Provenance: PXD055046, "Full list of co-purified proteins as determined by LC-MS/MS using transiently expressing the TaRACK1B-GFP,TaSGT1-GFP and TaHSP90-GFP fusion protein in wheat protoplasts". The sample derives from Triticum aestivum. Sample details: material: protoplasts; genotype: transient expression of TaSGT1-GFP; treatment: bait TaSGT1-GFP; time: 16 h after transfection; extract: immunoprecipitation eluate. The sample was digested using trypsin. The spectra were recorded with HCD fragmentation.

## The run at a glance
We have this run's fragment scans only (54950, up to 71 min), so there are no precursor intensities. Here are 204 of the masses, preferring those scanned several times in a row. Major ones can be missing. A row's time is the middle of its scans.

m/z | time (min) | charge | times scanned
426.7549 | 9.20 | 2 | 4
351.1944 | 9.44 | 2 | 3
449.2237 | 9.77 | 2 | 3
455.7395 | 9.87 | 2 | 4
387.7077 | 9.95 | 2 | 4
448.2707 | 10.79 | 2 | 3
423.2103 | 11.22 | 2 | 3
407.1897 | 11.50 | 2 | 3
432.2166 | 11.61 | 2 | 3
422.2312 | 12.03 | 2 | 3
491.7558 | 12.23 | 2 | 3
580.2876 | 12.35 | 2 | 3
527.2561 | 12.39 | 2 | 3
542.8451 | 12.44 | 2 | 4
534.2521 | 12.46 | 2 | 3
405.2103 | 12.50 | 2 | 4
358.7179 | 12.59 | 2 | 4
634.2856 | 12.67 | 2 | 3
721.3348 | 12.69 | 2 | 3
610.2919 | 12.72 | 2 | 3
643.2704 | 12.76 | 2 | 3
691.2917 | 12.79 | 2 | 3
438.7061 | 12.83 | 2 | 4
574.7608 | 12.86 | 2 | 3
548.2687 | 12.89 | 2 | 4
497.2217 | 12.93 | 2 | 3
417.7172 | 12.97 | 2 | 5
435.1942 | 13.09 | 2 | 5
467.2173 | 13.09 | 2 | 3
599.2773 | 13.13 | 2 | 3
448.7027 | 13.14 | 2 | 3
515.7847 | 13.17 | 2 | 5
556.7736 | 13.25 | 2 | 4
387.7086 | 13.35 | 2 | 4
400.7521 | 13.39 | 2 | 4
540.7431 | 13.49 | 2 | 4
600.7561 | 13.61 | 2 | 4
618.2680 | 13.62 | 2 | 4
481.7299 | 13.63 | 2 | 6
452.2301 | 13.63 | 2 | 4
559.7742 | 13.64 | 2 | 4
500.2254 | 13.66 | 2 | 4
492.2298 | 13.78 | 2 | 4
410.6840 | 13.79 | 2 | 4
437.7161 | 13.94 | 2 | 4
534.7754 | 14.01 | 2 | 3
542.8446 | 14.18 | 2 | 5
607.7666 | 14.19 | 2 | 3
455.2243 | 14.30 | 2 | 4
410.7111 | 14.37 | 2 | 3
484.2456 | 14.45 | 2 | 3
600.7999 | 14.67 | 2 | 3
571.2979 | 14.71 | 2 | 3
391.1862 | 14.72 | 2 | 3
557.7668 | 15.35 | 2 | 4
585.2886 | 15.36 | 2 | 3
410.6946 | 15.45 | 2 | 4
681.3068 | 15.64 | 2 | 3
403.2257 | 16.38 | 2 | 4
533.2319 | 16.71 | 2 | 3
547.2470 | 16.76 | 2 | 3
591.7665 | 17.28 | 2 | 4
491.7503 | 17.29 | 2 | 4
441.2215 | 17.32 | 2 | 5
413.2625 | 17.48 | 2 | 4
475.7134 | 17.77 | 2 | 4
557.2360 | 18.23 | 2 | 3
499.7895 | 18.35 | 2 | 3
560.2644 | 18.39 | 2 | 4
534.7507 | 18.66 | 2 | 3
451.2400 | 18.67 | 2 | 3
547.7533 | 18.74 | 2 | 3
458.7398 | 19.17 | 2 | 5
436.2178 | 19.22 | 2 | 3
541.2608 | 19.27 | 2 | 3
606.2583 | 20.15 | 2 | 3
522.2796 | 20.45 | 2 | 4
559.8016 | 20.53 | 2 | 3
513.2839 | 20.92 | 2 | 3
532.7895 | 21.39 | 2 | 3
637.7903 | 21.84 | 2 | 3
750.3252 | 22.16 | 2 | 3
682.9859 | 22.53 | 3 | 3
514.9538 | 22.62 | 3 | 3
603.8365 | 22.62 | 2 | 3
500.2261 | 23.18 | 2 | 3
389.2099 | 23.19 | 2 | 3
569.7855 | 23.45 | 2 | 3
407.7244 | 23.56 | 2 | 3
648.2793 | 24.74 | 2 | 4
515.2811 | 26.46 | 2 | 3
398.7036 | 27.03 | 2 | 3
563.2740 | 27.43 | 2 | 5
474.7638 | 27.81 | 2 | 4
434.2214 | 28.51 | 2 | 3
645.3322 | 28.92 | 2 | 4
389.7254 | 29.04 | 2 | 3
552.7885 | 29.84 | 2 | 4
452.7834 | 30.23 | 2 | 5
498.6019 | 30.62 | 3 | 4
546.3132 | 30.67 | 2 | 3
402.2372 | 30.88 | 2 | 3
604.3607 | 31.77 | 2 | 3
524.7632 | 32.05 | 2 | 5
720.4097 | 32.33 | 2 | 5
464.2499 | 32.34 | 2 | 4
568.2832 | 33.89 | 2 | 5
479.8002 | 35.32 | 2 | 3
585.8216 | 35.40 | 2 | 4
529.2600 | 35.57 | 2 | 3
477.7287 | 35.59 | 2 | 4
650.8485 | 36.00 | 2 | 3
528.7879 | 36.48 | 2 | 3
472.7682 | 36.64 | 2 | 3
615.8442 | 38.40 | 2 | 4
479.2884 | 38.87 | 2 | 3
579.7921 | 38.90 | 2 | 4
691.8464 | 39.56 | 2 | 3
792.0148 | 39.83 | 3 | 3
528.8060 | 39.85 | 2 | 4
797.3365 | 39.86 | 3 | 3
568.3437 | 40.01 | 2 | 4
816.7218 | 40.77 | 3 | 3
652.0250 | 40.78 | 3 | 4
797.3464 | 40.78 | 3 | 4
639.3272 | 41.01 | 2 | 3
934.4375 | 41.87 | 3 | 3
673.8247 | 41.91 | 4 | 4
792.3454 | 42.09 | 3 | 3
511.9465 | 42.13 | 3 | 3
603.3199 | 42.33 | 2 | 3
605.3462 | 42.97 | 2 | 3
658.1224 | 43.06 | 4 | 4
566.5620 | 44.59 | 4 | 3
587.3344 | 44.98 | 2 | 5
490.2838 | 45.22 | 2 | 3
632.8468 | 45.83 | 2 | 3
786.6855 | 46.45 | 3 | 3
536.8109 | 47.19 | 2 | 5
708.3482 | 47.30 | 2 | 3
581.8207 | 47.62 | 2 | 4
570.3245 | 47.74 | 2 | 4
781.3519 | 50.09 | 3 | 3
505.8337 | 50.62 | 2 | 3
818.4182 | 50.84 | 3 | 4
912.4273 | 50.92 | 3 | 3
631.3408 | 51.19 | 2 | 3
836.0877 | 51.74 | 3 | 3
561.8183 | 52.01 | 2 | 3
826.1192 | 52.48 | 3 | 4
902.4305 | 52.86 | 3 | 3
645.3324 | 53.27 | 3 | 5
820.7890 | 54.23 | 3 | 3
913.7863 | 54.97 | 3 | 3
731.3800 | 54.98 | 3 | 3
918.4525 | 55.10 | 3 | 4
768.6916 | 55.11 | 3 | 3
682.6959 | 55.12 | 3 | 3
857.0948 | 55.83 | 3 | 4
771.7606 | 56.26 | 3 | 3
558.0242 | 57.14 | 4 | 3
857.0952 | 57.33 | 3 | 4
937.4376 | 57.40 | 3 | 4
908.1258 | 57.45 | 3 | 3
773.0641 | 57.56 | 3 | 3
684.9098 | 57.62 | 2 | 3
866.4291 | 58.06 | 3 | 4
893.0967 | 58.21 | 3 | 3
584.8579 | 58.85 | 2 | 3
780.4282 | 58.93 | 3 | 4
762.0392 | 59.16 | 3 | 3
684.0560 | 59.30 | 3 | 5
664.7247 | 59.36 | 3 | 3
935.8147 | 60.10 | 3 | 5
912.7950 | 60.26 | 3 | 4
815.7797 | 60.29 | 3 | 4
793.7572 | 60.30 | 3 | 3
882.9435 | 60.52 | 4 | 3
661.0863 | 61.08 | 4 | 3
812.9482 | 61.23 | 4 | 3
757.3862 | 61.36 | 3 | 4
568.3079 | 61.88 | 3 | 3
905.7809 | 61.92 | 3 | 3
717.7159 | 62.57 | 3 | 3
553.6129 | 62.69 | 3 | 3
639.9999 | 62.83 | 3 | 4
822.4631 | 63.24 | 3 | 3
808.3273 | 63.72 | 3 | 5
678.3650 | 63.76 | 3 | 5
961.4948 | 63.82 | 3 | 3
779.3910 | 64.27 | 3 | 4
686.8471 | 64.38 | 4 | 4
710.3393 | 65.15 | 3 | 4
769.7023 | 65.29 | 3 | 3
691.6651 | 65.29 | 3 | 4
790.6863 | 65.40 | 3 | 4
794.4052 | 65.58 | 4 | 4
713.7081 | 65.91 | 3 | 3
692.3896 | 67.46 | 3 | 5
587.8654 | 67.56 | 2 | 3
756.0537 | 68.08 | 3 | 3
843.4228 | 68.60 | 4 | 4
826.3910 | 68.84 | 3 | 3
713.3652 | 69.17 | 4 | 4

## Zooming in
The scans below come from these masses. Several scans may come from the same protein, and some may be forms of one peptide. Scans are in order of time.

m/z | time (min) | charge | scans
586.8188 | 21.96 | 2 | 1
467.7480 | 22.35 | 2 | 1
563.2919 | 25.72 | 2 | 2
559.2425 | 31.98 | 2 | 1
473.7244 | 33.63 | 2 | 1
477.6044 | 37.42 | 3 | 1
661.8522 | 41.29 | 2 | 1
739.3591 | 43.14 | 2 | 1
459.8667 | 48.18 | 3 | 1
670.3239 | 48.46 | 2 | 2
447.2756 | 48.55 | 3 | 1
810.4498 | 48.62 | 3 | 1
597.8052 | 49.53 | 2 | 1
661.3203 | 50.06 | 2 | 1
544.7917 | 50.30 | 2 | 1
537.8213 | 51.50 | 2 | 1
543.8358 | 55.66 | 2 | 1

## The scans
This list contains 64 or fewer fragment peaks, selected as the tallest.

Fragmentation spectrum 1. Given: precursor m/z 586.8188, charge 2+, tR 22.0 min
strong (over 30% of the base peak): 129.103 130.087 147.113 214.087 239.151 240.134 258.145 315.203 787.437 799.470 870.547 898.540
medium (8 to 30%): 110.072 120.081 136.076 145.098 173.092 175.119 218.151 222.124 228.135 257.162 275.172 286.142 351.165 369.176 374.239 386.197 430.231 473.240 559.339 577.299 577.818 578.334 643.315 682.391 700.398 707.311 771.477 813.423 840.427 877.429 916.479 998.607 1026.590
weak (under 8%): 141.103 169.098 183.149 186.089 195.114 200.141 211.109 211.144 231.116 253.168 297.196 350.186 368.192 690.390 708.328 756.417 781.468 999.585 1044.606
Proposed sequence: QKEPLFDPAK (confident)
Peak identities: 147.113 y1, 218.151 y2, 315.203 y3, 430.231 y4, 577.299 y5, 690.390 y6, 787.437 y7, 916.479 y8, 257.162 b2, 129.103 y1-H2O, 130.087 y1-NH3, 200.141 y2-H2O, 297.196 y3-H2O, 239.151 b2-H2O, 240.134 b2-NH3, 368.192 b3-H2O, 369.176 b3-NH3, 578.334 b5-H2O, 840.427 b7-H2O, 577.818 precursor-H2O(2+), 141.103 PA-CO internal, 169.098 PA internal, 183.149 PL-CO internal, 211.144 PL internal, 258.145 KE internal, 473.240 PLFD internal, 120.081 imm F

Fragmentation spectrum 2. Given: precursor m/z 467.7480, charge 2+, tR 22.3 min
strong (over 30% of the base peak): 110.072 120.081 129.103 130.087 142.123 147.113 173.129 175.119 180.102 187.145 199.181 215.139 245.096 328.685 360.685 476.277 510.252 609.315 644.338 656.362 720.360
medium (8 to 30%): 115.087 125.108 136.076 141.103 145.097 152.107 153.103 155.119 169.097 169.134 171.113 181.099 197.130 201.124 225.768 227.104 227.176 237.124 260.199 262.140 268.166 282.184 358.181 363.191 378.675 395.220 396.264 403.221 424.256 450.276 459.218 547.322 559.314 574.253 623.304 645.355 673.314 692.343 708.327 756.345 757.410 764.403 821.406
Proposed sequence: LTPM[Oxidation]LTDK (confident)
Peak identities: 147.113 y1, 262.140 y2, 363.191 y3, 476.277 y4, 623.304 y5, 720.360 y6, 360.685 y6(2+), 821.406 y7, 215.139 b2, 129.103 y1-H2O, 130.087 y1-NH3, 559.314 y5-CH4SO, 656.362 y6-CH4SO, 328.685 y6-CH4SO(2+), 757.410 y7-CH4SO, 197.130 b2-H2O, 187.145 a2, 358.181 PM[Oxidation]L internal, 574.253 PM[Oxidation]LTD internal

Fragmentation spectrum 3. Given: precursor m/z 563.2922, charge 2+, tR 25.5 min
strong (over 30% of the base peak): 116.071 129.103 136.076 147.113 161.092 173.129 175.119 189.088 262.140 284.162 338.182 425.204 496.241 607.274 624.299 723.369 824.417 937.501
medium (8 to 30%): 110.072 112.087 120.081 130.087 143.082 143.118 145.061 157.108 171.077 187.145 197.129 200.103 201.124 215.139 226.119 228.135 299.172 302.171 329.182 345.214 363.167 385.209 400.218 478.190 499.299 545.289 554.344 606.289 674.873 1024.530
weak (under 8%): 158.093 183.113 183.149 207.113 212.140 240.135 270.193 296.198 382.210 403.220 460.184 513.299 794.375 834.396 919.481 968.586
Proposed sequence: TSLTVQAYDK (confident)
Peak identities: 147.113 y1, 262.140 y2, 425.204 y3, 496.241 y4, 624.299 y5, 723.369 y6, 824.417 y7, 937.501 y8, 1024.530 y9, 189.088 b2, 302.171 b3, 403.220 b4, 129.103 y1-H2O, 130.087 y1-NH3, 606.289 y5-H2O, 607.274 y5-NH3, 171.077 b2-H2O, 284.162 b3-H2O, 385.209 b4-H2O, 161.092 a2, 173.129 SL-CO internal, 183.113 SL-H2O internal, 187.145 LT-CO internal, 197.129 LT-H2O internal, 200.103 QA internal, 201.124 SL internal, 215.139 LT internal, 228.135 VQ internal, 299.172 VQA internal, 329.182 TVQ internal, 363.167 QAY internal, 400.218 TVQA internal, 136.076 imm Y

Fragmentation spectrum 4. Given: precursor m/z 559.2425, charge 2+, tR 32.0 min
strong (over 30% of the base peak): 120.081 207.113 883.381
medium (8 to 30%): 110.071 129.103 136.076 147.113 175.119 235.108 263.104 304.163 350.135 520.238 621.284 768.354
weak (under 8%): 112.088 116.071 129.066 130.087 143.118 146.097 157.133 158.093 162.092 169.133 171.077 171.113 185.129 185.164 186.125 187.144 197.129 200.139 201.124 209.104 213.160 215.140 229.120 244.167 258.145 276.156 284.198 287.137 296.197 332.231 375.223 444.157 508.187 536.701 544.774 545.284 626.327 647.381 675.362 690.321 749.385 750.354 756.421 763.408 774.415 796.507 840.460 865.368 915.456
Proposed sequence: SFDFTSEER (confident)
Peak identities: 175.119 y1, 304.163 y2, 520.238 y4, 621.284 y5, 768.354 y6, 883.381 y7, 235.108 b2, 350.135 b3, 158.093 y1-NH3, 287.137 y2-NH3, 865.368 y7-H2O, 207.113 a2, 263.104 FD internal, 112.088 imm R-NH3, 120.081 imm F

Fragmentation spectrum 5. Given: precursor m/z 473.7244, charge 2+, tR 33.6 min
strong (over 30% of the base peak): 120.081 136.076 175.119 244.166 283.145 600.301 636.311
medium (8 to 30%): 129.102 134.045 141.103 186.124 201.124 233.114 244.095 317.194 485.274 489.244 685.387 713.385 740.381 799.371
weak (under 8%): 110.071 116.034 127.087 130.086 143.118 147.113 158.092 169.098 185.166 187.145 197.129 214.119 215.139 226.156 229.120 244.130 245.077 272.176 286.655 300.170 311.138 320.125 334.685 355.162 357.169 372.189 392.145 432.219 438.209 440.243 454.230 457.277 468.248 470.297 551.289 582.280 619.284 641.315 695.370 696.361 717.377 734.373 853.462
Proposed sequence: FYFGDAAR (confident)
Peak identities: 175.119 y1, 317.194 y3, 432.219 y4, 489.244 y5, 636.311 y6, 799.371 y7, 311.138 b2, 158.092 y1-NH3, 300.170 y3-NH3, 619.284 y6-NH3, 283.145 a2, 244.095 GDA internal, 320.125 FGD internal, 120.081 imm F, 136.076 imm Y

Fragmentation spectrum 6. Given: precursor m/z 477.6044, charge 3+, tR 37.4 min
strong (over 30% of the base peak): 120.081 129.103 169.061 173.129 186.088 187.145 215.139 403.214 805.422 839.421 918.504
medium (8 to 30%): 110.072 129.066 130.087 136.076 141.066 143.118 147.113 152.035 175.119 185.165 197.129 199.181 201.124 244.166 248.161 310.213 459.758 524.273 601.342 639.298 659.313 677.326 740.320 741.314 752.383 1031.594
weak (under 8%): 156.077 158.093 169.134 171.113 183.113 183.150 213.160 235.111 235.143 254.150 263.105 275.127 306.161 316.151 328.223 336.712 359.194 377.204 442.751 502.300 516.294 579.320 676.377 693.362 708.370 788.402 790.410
Proposed sequence: GQLTILPERFEK (confident)
Peak identities: 147.113 y1, 579.320 y4, 708.370 y5, 805.422 y6, 403.214 y6(2+), 918.504 y7, 459.758 y7(2+), 1031.594 y8, 516.294 y8(2+), 186.088 b2, 129.103 y1-H2O, 130.087 y1-NH3, 788.402 y6-NH3, 169.061 b2-NH3, 158.093 a2, 310.213 LTI-H2O internal, 328.223 LTI internal, 659.313 PERFE internal, 120.081 imm F

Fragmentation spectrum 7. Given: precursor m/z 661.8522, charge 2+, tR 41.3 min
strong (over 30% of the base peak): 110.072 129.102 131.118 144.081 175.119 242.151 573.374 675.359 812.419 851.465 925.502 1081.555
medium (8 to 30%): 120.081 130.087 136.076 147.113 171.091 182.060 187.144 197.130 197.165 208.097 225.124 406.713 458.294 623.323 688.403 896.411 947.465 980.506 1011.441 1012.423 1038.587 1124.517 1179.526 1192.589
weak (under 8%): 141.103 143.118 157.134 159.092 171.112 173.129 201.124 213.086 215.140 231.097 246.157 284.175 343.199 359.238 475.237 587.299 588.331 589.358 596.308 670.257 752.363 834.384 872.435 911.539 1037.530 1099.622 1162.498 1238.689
Proposed sequence: LQTEYDTLLAR (confident)
Peak identities: 175.119 y1, 246.157 y2, 359.238 y3, 573.374 y5, 688.403 y6, 851.465 y7, 980.506 y8, 1081.555 y9, 242.151 b2, 343.199 b3, 1192.589 y10-NH3, 596.308 y10-H2O(2+), 225.124 b2-NH3, 136.076 imm Y

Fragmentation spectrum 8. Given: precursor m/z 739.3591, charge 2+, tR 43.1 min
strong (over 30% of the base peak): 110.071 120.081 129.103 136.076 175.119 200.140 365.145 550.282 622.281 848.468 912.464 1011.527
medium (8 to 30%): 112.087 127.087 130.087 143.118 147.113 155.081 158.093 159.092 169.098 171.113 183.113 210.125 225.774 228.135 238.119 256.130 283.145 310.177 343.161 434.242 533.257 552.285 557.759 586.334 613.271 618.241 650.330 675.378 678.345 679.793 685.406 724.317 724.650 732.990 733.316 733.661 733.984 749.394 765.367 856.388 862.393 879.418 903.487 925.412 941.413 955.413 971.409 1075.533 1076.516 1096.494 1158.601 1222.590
Proposed sequence: GPTFYYVGM[Oxidation]TGIR (probable)
Peak identities: 175.119 y1, 650.330 y6, 749.394 y7, 912.464 y8, 1075.533 y9, 1222.590 y10, 155.081 b2, 256.130 b3, 158.093 y1-NH3, 586.334 y6-CH4SO, 848.468 y8-CH4SO, 1011.527 y9-CH4SO, 1158.601 y10-CH4SO, 238.119 b3-H2O, 127.087 a2, 228.135 a3, 112.087 imm R-NH3, 120.081 imm F, 136.076 imm Y

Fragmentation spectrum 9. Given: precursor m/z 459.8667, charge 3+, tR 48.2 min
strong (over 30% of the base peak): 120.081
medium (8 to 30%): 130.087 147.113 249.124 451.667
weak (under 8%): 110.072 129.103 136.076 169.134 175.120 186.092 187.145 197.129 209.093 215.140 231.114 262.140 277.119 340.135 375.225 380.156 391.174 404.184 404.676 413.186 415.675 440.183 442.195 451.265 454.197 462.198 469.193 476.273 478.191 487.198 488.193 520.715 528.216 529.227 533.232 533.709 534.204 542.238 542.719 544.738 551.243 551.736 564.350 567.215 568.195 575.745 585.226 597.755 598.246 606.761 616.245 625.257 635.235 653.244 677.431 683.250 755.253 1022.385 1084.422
Proposed sequence: FEFEPVDTIDK with a calcium ion in place of two protons (+37.947 Da); the site is not settled (probable)
Peak identities: 147.113 y1, 262.140 y2, 375.225 y3, 476.273 y4, 413.186 y7(2+), 551.243 y9(2+), 277.119 b2, 129.103 y1-H2O, 130.087 y1-NH3, 404.184 y7-H2O(2+), 404.676 y7-NH3(2+), 469.193 y8-NH3(2+), 542.238 y9-H2O(2+), 606.761 y10-H2O(2+), 249.124 a2, 454.197 precursor-NH3(3+), 169.134 PV-CO internal, 187.145 TI-CO internal, 197.129 PV internal, 215.140 TI internal, 120.081 imm F

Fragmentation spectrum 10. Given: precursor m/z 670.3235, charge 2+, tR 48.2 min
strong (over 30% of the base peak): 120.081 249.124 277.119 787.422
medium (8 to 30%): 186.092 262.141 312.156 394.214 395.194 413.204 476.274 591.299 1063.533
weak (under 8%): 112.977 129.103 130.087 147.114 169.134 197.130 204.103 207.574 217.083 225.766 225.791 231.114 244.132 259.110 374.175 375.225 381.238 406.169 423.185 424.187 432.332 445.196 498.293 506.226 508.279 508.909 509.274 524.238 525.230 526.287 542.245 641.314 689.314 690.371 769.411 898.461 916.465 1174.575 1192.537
Relative to scan 9, the neutral mass is about 37.95 Da lighter. Recurring here: that scan's b2, y1, y2, y3 and y4. Shifted by that mass, divided by the ion's charge: scan 9's y7(2+) to 394.214.
Proposed sequence: FEFEPVDTIDK (confident)
Peak identities: 147.114 y1, 262.141 y2, 375.225 y3, 476.274 y4, 591.299 y5, 690.371 y6, 787.422 y7, 394.214 y7(2+), 916.465 y8, 1063.533 y9, 277.119 b2, 424.187 b3, 129.103 y1-H2O, 130.087 y1-NH3, 244.132 y2-H2O, 769.411 y7-H2O, 898.461 y8-H2O, 1174.575 y10-H2O, 259.110 b2-H2O, 249.124 a2, 169.134 PV-CO internal, 197.130 PV internal, 217.083 DT internal, 312.156 PVD internal, 374.175 FEP internal, 413.204 PVDT internal, 445.196 DTID internal, 526.287 PVDTI internal, 641.314 PVDTID internal, 120.081 imm F

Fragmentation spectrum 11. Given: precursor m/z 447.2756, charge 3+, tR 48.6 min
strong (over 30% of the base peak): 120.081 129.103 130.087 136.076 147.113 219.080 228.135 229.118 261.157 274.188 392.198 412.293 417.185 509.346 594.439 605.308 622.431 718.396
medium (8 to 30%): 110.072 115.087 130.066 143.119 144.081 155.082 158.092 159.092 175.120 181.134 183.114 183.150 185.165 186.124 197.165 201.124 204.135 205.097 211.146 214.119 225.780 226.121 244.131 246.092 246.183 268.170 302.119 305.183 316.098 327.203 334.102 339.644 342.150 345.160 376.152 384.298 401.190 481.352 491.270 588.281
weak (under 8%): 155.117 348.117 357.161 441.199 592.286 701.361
Proposed sequence: KLGLPILNVMNK (confident)
Peak identities: 147.113 y1, 261.157 y2, 392.198 y3, 491.270 y4, 605.308 y5, 718.396 y6, 412.293 b4, 509.346 b5, 622.431 b6, 129.103 y1-H2O, 130.087 y1-NH3, 244.131 y2-NH3, 588.281 y5-NH3, 701.361 y6-NH3, 384.298 a4, 481.352 a5, 594.439 a6, 327.203 LNV internal, 345.160 NVM internal

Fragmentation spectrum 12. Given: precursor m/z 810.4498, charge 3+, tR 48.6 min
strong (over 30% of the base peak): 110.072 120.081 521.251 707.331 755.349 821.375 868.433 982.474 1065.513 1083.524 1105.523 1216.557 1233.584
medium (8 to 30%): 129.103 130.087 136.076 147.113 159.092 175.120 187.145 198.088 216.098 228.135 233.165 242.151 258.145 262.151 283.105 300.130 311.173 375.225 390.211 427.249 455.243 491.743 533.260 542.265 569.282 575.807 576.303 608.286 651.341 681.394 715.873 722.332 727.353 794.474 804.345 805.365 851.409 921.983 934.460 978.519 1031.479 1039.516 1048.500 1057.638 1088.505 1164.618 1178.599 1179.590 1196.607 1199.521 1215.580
Proposed sequence: GRPALWIPGTDHAGIATQLVVEK (probable)
Peak identities: 147.113 y1, 375.225 y3, 1057.638 y10, 681.394 b6, 794.474 b7, 1164.618 b11, 651.341 b12(2+), 921.983 b18(2+), 978.519 b19(2+), 129.103 y1-H2O, 130.087 y1-NH3, 258.145 y2-H2O, 110.072 imm H, 159.092 imm W
Further peaks fit a co-eluting peptide: FLGHNGEINTIQGNLNWMQSR (3+, m/z 810.40): 175.120 y1, 262.151 y2, 390.211 y3, 455.243 b4, 521.251 y4, 569.282 b5, 707.331 y5, 755.349 b7, 821.375 y6, 868.433 b8, 934.460 y7, 982.474 b9, 1048.500 y8, 1083.524 b10, 1105.523 y9, 1196.607 b11, 1233.584 y10

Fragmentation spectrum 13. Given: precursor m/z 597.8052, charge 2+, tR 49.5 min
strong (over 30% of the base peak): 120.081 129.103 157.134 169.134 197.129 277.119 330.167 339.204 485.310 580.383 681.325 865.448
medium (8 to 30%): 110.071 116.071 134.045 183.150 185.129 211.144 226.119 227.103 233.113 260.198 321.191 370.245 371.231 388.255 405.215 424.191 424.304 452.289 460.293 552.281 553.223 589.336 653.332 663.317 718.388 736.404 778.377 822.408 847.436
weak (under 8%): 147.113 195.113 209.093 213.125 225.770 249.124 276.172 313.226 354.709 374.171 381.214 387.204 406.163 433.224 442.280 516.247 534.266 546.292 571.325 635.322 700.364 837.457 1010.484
Proposed sequence: AIKFEFEPVD (confident)
Peak identities: 134.045 y1, 233.113 y2, 330.167 y3, 1010.484 y8, 185.129 b2, 313.226 b3, 460.293 b4, 589.336 b5, 736.404 b6, 865.448 b7, 433.224 b7(2+), 442.280 b4-H2O, 571.325 b5-H2O, 718.388 b6-H2O, 847.436 b7-H2O, 157.134 a2, 837.457 a7, 374.171 FEP internal, 387.204 KFE-H2O internal, 405.215 KFE internal, 406.163 EFE internal, 424.191 FEF internal, 552.281 KFEF internal, 120.081 imm F

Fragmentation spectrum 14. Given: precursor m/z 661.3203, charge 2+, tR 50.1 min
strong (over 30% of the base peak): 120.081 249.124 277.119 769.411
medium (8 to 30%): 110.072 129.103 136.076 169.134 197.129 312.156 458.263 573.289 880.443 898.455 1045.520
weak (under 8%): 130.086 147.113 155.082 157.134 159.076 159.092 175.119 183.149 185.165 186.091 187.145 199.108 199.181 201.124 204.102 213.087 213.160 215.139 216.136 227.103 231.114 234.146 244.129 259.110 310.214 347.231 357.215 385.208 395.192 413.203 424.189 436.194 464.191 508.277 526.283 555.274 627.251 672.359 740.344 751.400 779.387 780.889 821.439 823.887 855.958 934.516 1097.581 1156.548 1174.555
Relative to scan 10, this peptide measures about 18.01 Da lighter. The peaks in common include scan 10's b2, b3 and y1. Moved by the same mass: scan 10's y2 to 244.129, y3 to 357.215, y4 to 458.263, y5 to 573.289, y6 to 672.359.
Proposed sequence: FEFEPVDTID[Dehydrated]K (probable)
Peak identities: 147.113 y1, 244.129 y2, 357.215 y3, 458.263 y4, 573.289 y5, 672.359 y6, 769.411 y7, 385.208 y7(2+), 898.455 y8, 1045.520 y9, 1174.555 y10, 277.119 b2, 424.189 b3, 129.103 y1-H2O, 130.086 y1-NH3, 227.103 y2-NH3, 555.274 y5-H2O, 751.400 y7-H2O, 880.443 y8-H2O, 1156.548 y10-H2O, 259.110 b2-H2O, 249.124 a2, 169.134 PV-CO internal, 187.145 TI-CO internal, 197.129 PV internal, 215.139 TI internal, 312.156 PVD internal, 413.203 PVDT internal, 120.081 imm F

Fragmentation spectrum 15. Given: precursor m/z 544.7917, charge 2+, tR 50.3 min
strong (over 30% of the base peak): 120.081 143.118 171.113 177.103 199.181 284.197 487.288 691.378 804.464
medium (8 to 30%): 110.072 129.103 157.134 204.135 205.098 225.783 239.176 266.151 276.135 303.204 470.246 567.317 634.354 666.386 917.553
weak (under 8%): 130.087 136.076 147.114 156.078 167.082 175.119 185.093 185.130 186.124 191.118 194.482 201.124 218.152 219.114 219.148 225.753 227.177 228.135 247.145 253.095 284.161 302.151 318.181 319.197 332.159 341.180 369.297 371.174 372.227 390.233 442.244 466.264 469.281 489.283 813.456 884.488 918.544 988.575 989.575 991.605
Proposed sequence: GFAFVTFTAK (confident)
Peak identities: 147.114 y1, 218.152 y2, 319.197 y3, 466.264 y4, 567.317 y5, 284.161 y5(2+), 666.386 y6, 813.456 y7, 884.488 y8, 205.098 b2, 276.135 b3, 129.103 y1-H2O, 130.087 y1-NH3, 201.124 y2-NH3, 177.103 a2, 318.181 AFV internal, 120.081 imm F
Further peaks fit a co-eluting peptide: VALIGFPSVGK (2+, m/z 544.33): 171.113 b2, 204.135 y2, 284.197 b3, 303.204 y3, 390.233 y4, 487.288 y5, 634.354 y6, 691.378 y7, 804.464 y8, 917.553 y9

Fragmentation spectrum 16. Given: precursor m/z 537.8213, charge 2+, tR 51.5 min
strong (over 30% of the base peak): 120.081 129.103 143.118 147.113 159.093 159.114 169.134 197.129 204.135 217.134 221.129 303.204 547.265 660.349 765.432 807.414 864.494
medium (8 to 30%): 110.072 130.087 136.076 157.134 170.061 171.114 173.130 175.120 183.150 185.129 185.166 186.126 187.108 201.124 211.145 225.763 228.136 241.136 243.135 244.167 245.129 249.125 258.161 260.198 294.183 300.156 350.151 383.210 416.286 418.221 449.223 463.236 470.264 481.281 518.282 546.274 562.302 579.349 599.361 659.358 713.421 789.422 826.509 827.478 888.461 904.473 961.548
Proposed sequence: IPVWYIVGK (confident)
Peak identities: 147.113 y1, 204.135 y2, 303.204 y3, 416.286 y4, 579.349 y5, 765.432 y6, 864.494 y7, 961.548 y8, 481.281 y8(2+), 211.145 b2, 659.358 b5, 129.103 y1-H2O, 130.087 y1-NH3, 186.126 y2-H2O, 187.108 y2-NH3, 183.150 a2, 383.210 PVW internal, 449.223 VWY internal, 463.236 WYI internal, 546.274 PVWY internal, 562.302 VWYI internal, 136.076 imm Y, 159.093 imm W

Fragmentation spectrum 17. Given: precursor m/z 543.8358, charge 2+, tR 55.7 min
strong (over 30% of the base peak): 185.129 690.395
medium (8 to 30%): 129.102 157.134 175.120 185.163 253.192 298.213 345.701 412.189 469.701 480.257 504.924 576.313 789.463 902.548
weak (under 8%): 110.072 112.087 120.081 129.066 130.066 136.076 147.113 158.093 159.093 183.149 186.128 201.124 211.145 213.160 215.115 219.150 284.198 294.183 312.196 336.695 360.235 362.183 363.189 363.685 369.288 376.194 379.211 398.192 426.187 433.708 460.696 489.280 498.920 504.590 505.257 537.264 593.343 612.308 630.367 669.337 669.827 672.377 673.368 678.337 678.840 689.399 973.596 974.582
Proposed sequence: LAIVPLTFGR (confident)
Peak identities: 175.120 y1, 379.211 y3, 480.257 y4, 593.343 y5, 690.395 y6, 345.701 y6(2+), 789.463 y7, 902.548 y8, 185.129 b2, 298.213 b3, 158.093 y1-NH3, 215.115 y2-NH3, 362.183 y3-NH3, 576.313 y5-NH3, 673.368 y6-NH3, 336.695 y6-H2O(2+), 157.134 a2, 183.149 PL-CO internal, 211.145 PL internal, 213.160 IV internal, 284.198 AIV internal, 112.087 imm R-NH3, 120.081 imm F

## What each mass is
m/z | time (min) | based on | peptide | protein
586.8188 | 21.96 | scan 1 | QKEPLFDPAK | Peptidase A1 domain-containing protein (A0A9R1NE02)
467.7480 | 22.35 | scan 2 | LTPM[Oxidation]LTDK | Peptidase A1 domain-containing protein (A0A9R1NE02)
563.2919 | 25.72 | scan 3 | TSLTVQAYDK | Peptidase A1 domain-containing protein (A0A9R1NE02)
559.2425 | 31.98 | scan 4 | SFDFTSEER | valine--tRNA ligase (A0A9R1EDU8)
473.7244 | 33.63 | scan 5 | FYFGDAAR | valine--tRNA ligase (A0A9R1EDU8)
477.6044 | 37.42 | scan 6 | GQLTILPERFEK | valine--tRNA ligase (A0A9R1EDU8)
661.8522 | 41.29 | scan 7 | LQTEYDTLLAR | valine--tRNA ligase (A0A9R1EDU8)
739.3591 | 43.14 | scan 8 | GPTFYYVGM[Oxidation]TGIR | Peptidase A1 domain-containing protein (A0A9R1NE02)
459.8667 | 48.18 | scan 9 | FEFEPVDTIDK + a calcium ion in place of two protons (+37.947 Da) (site open) | rbcL
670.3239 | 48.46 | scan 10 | FEFEPVDTIDK | rbcL
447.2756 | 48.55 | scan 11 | KLGLPILNVMNK | valine--tRNA ligase (A0A9R1EDU8)
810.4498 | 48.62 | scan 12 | GRPALWIPGTDHAGIATQLVVEK | valine--tRNA ligase (A0A9R1EDU8)
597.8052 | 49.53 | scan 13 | AIKFEFEPVD | rbcL
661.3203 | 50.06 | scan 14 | FEFEPVDTID[Dehydrated]K | rbcL
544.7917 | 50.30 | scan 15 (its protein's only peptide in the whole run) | GFAFVTFTAK | RRM domain-containing protein (A0A9R1M7I7) (rests on one peptide)
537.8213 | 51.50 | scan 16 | IPVWYIVGK | valine--tRNA ligase (A0A9R1EDU8)
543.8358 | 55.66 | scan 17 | LAIVPLTFGR | valine--tRNA ligase (A0A9R1EDU8)

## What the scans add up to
- Scans 1, 2, 3 and 8: 4 peptides of Peptidase A1 domain-containing protein (CFC21_110472, A0A9R1NE02). These scans cover residues 225-234, 318-327 and 359-379 of its 523 residues.
- Scans 4, 5, 6, 7, 11, 12, 16 and 17: 8 peptides of valine--tRNA ligase (CFC21_023233, A0A9R1EDU8). These scans cover residues 61-69, 126-148, 300-309, 344-355, 434-445, 469-477, 704-711 and 907-917 of its 962 residues.
- Scans 9, 10, 13 and 14: 2 peptides of Ribulose bisphosphate carboxylase large chain (rbcL, P11383). These scans cover residues 464-477 of its 477 residues.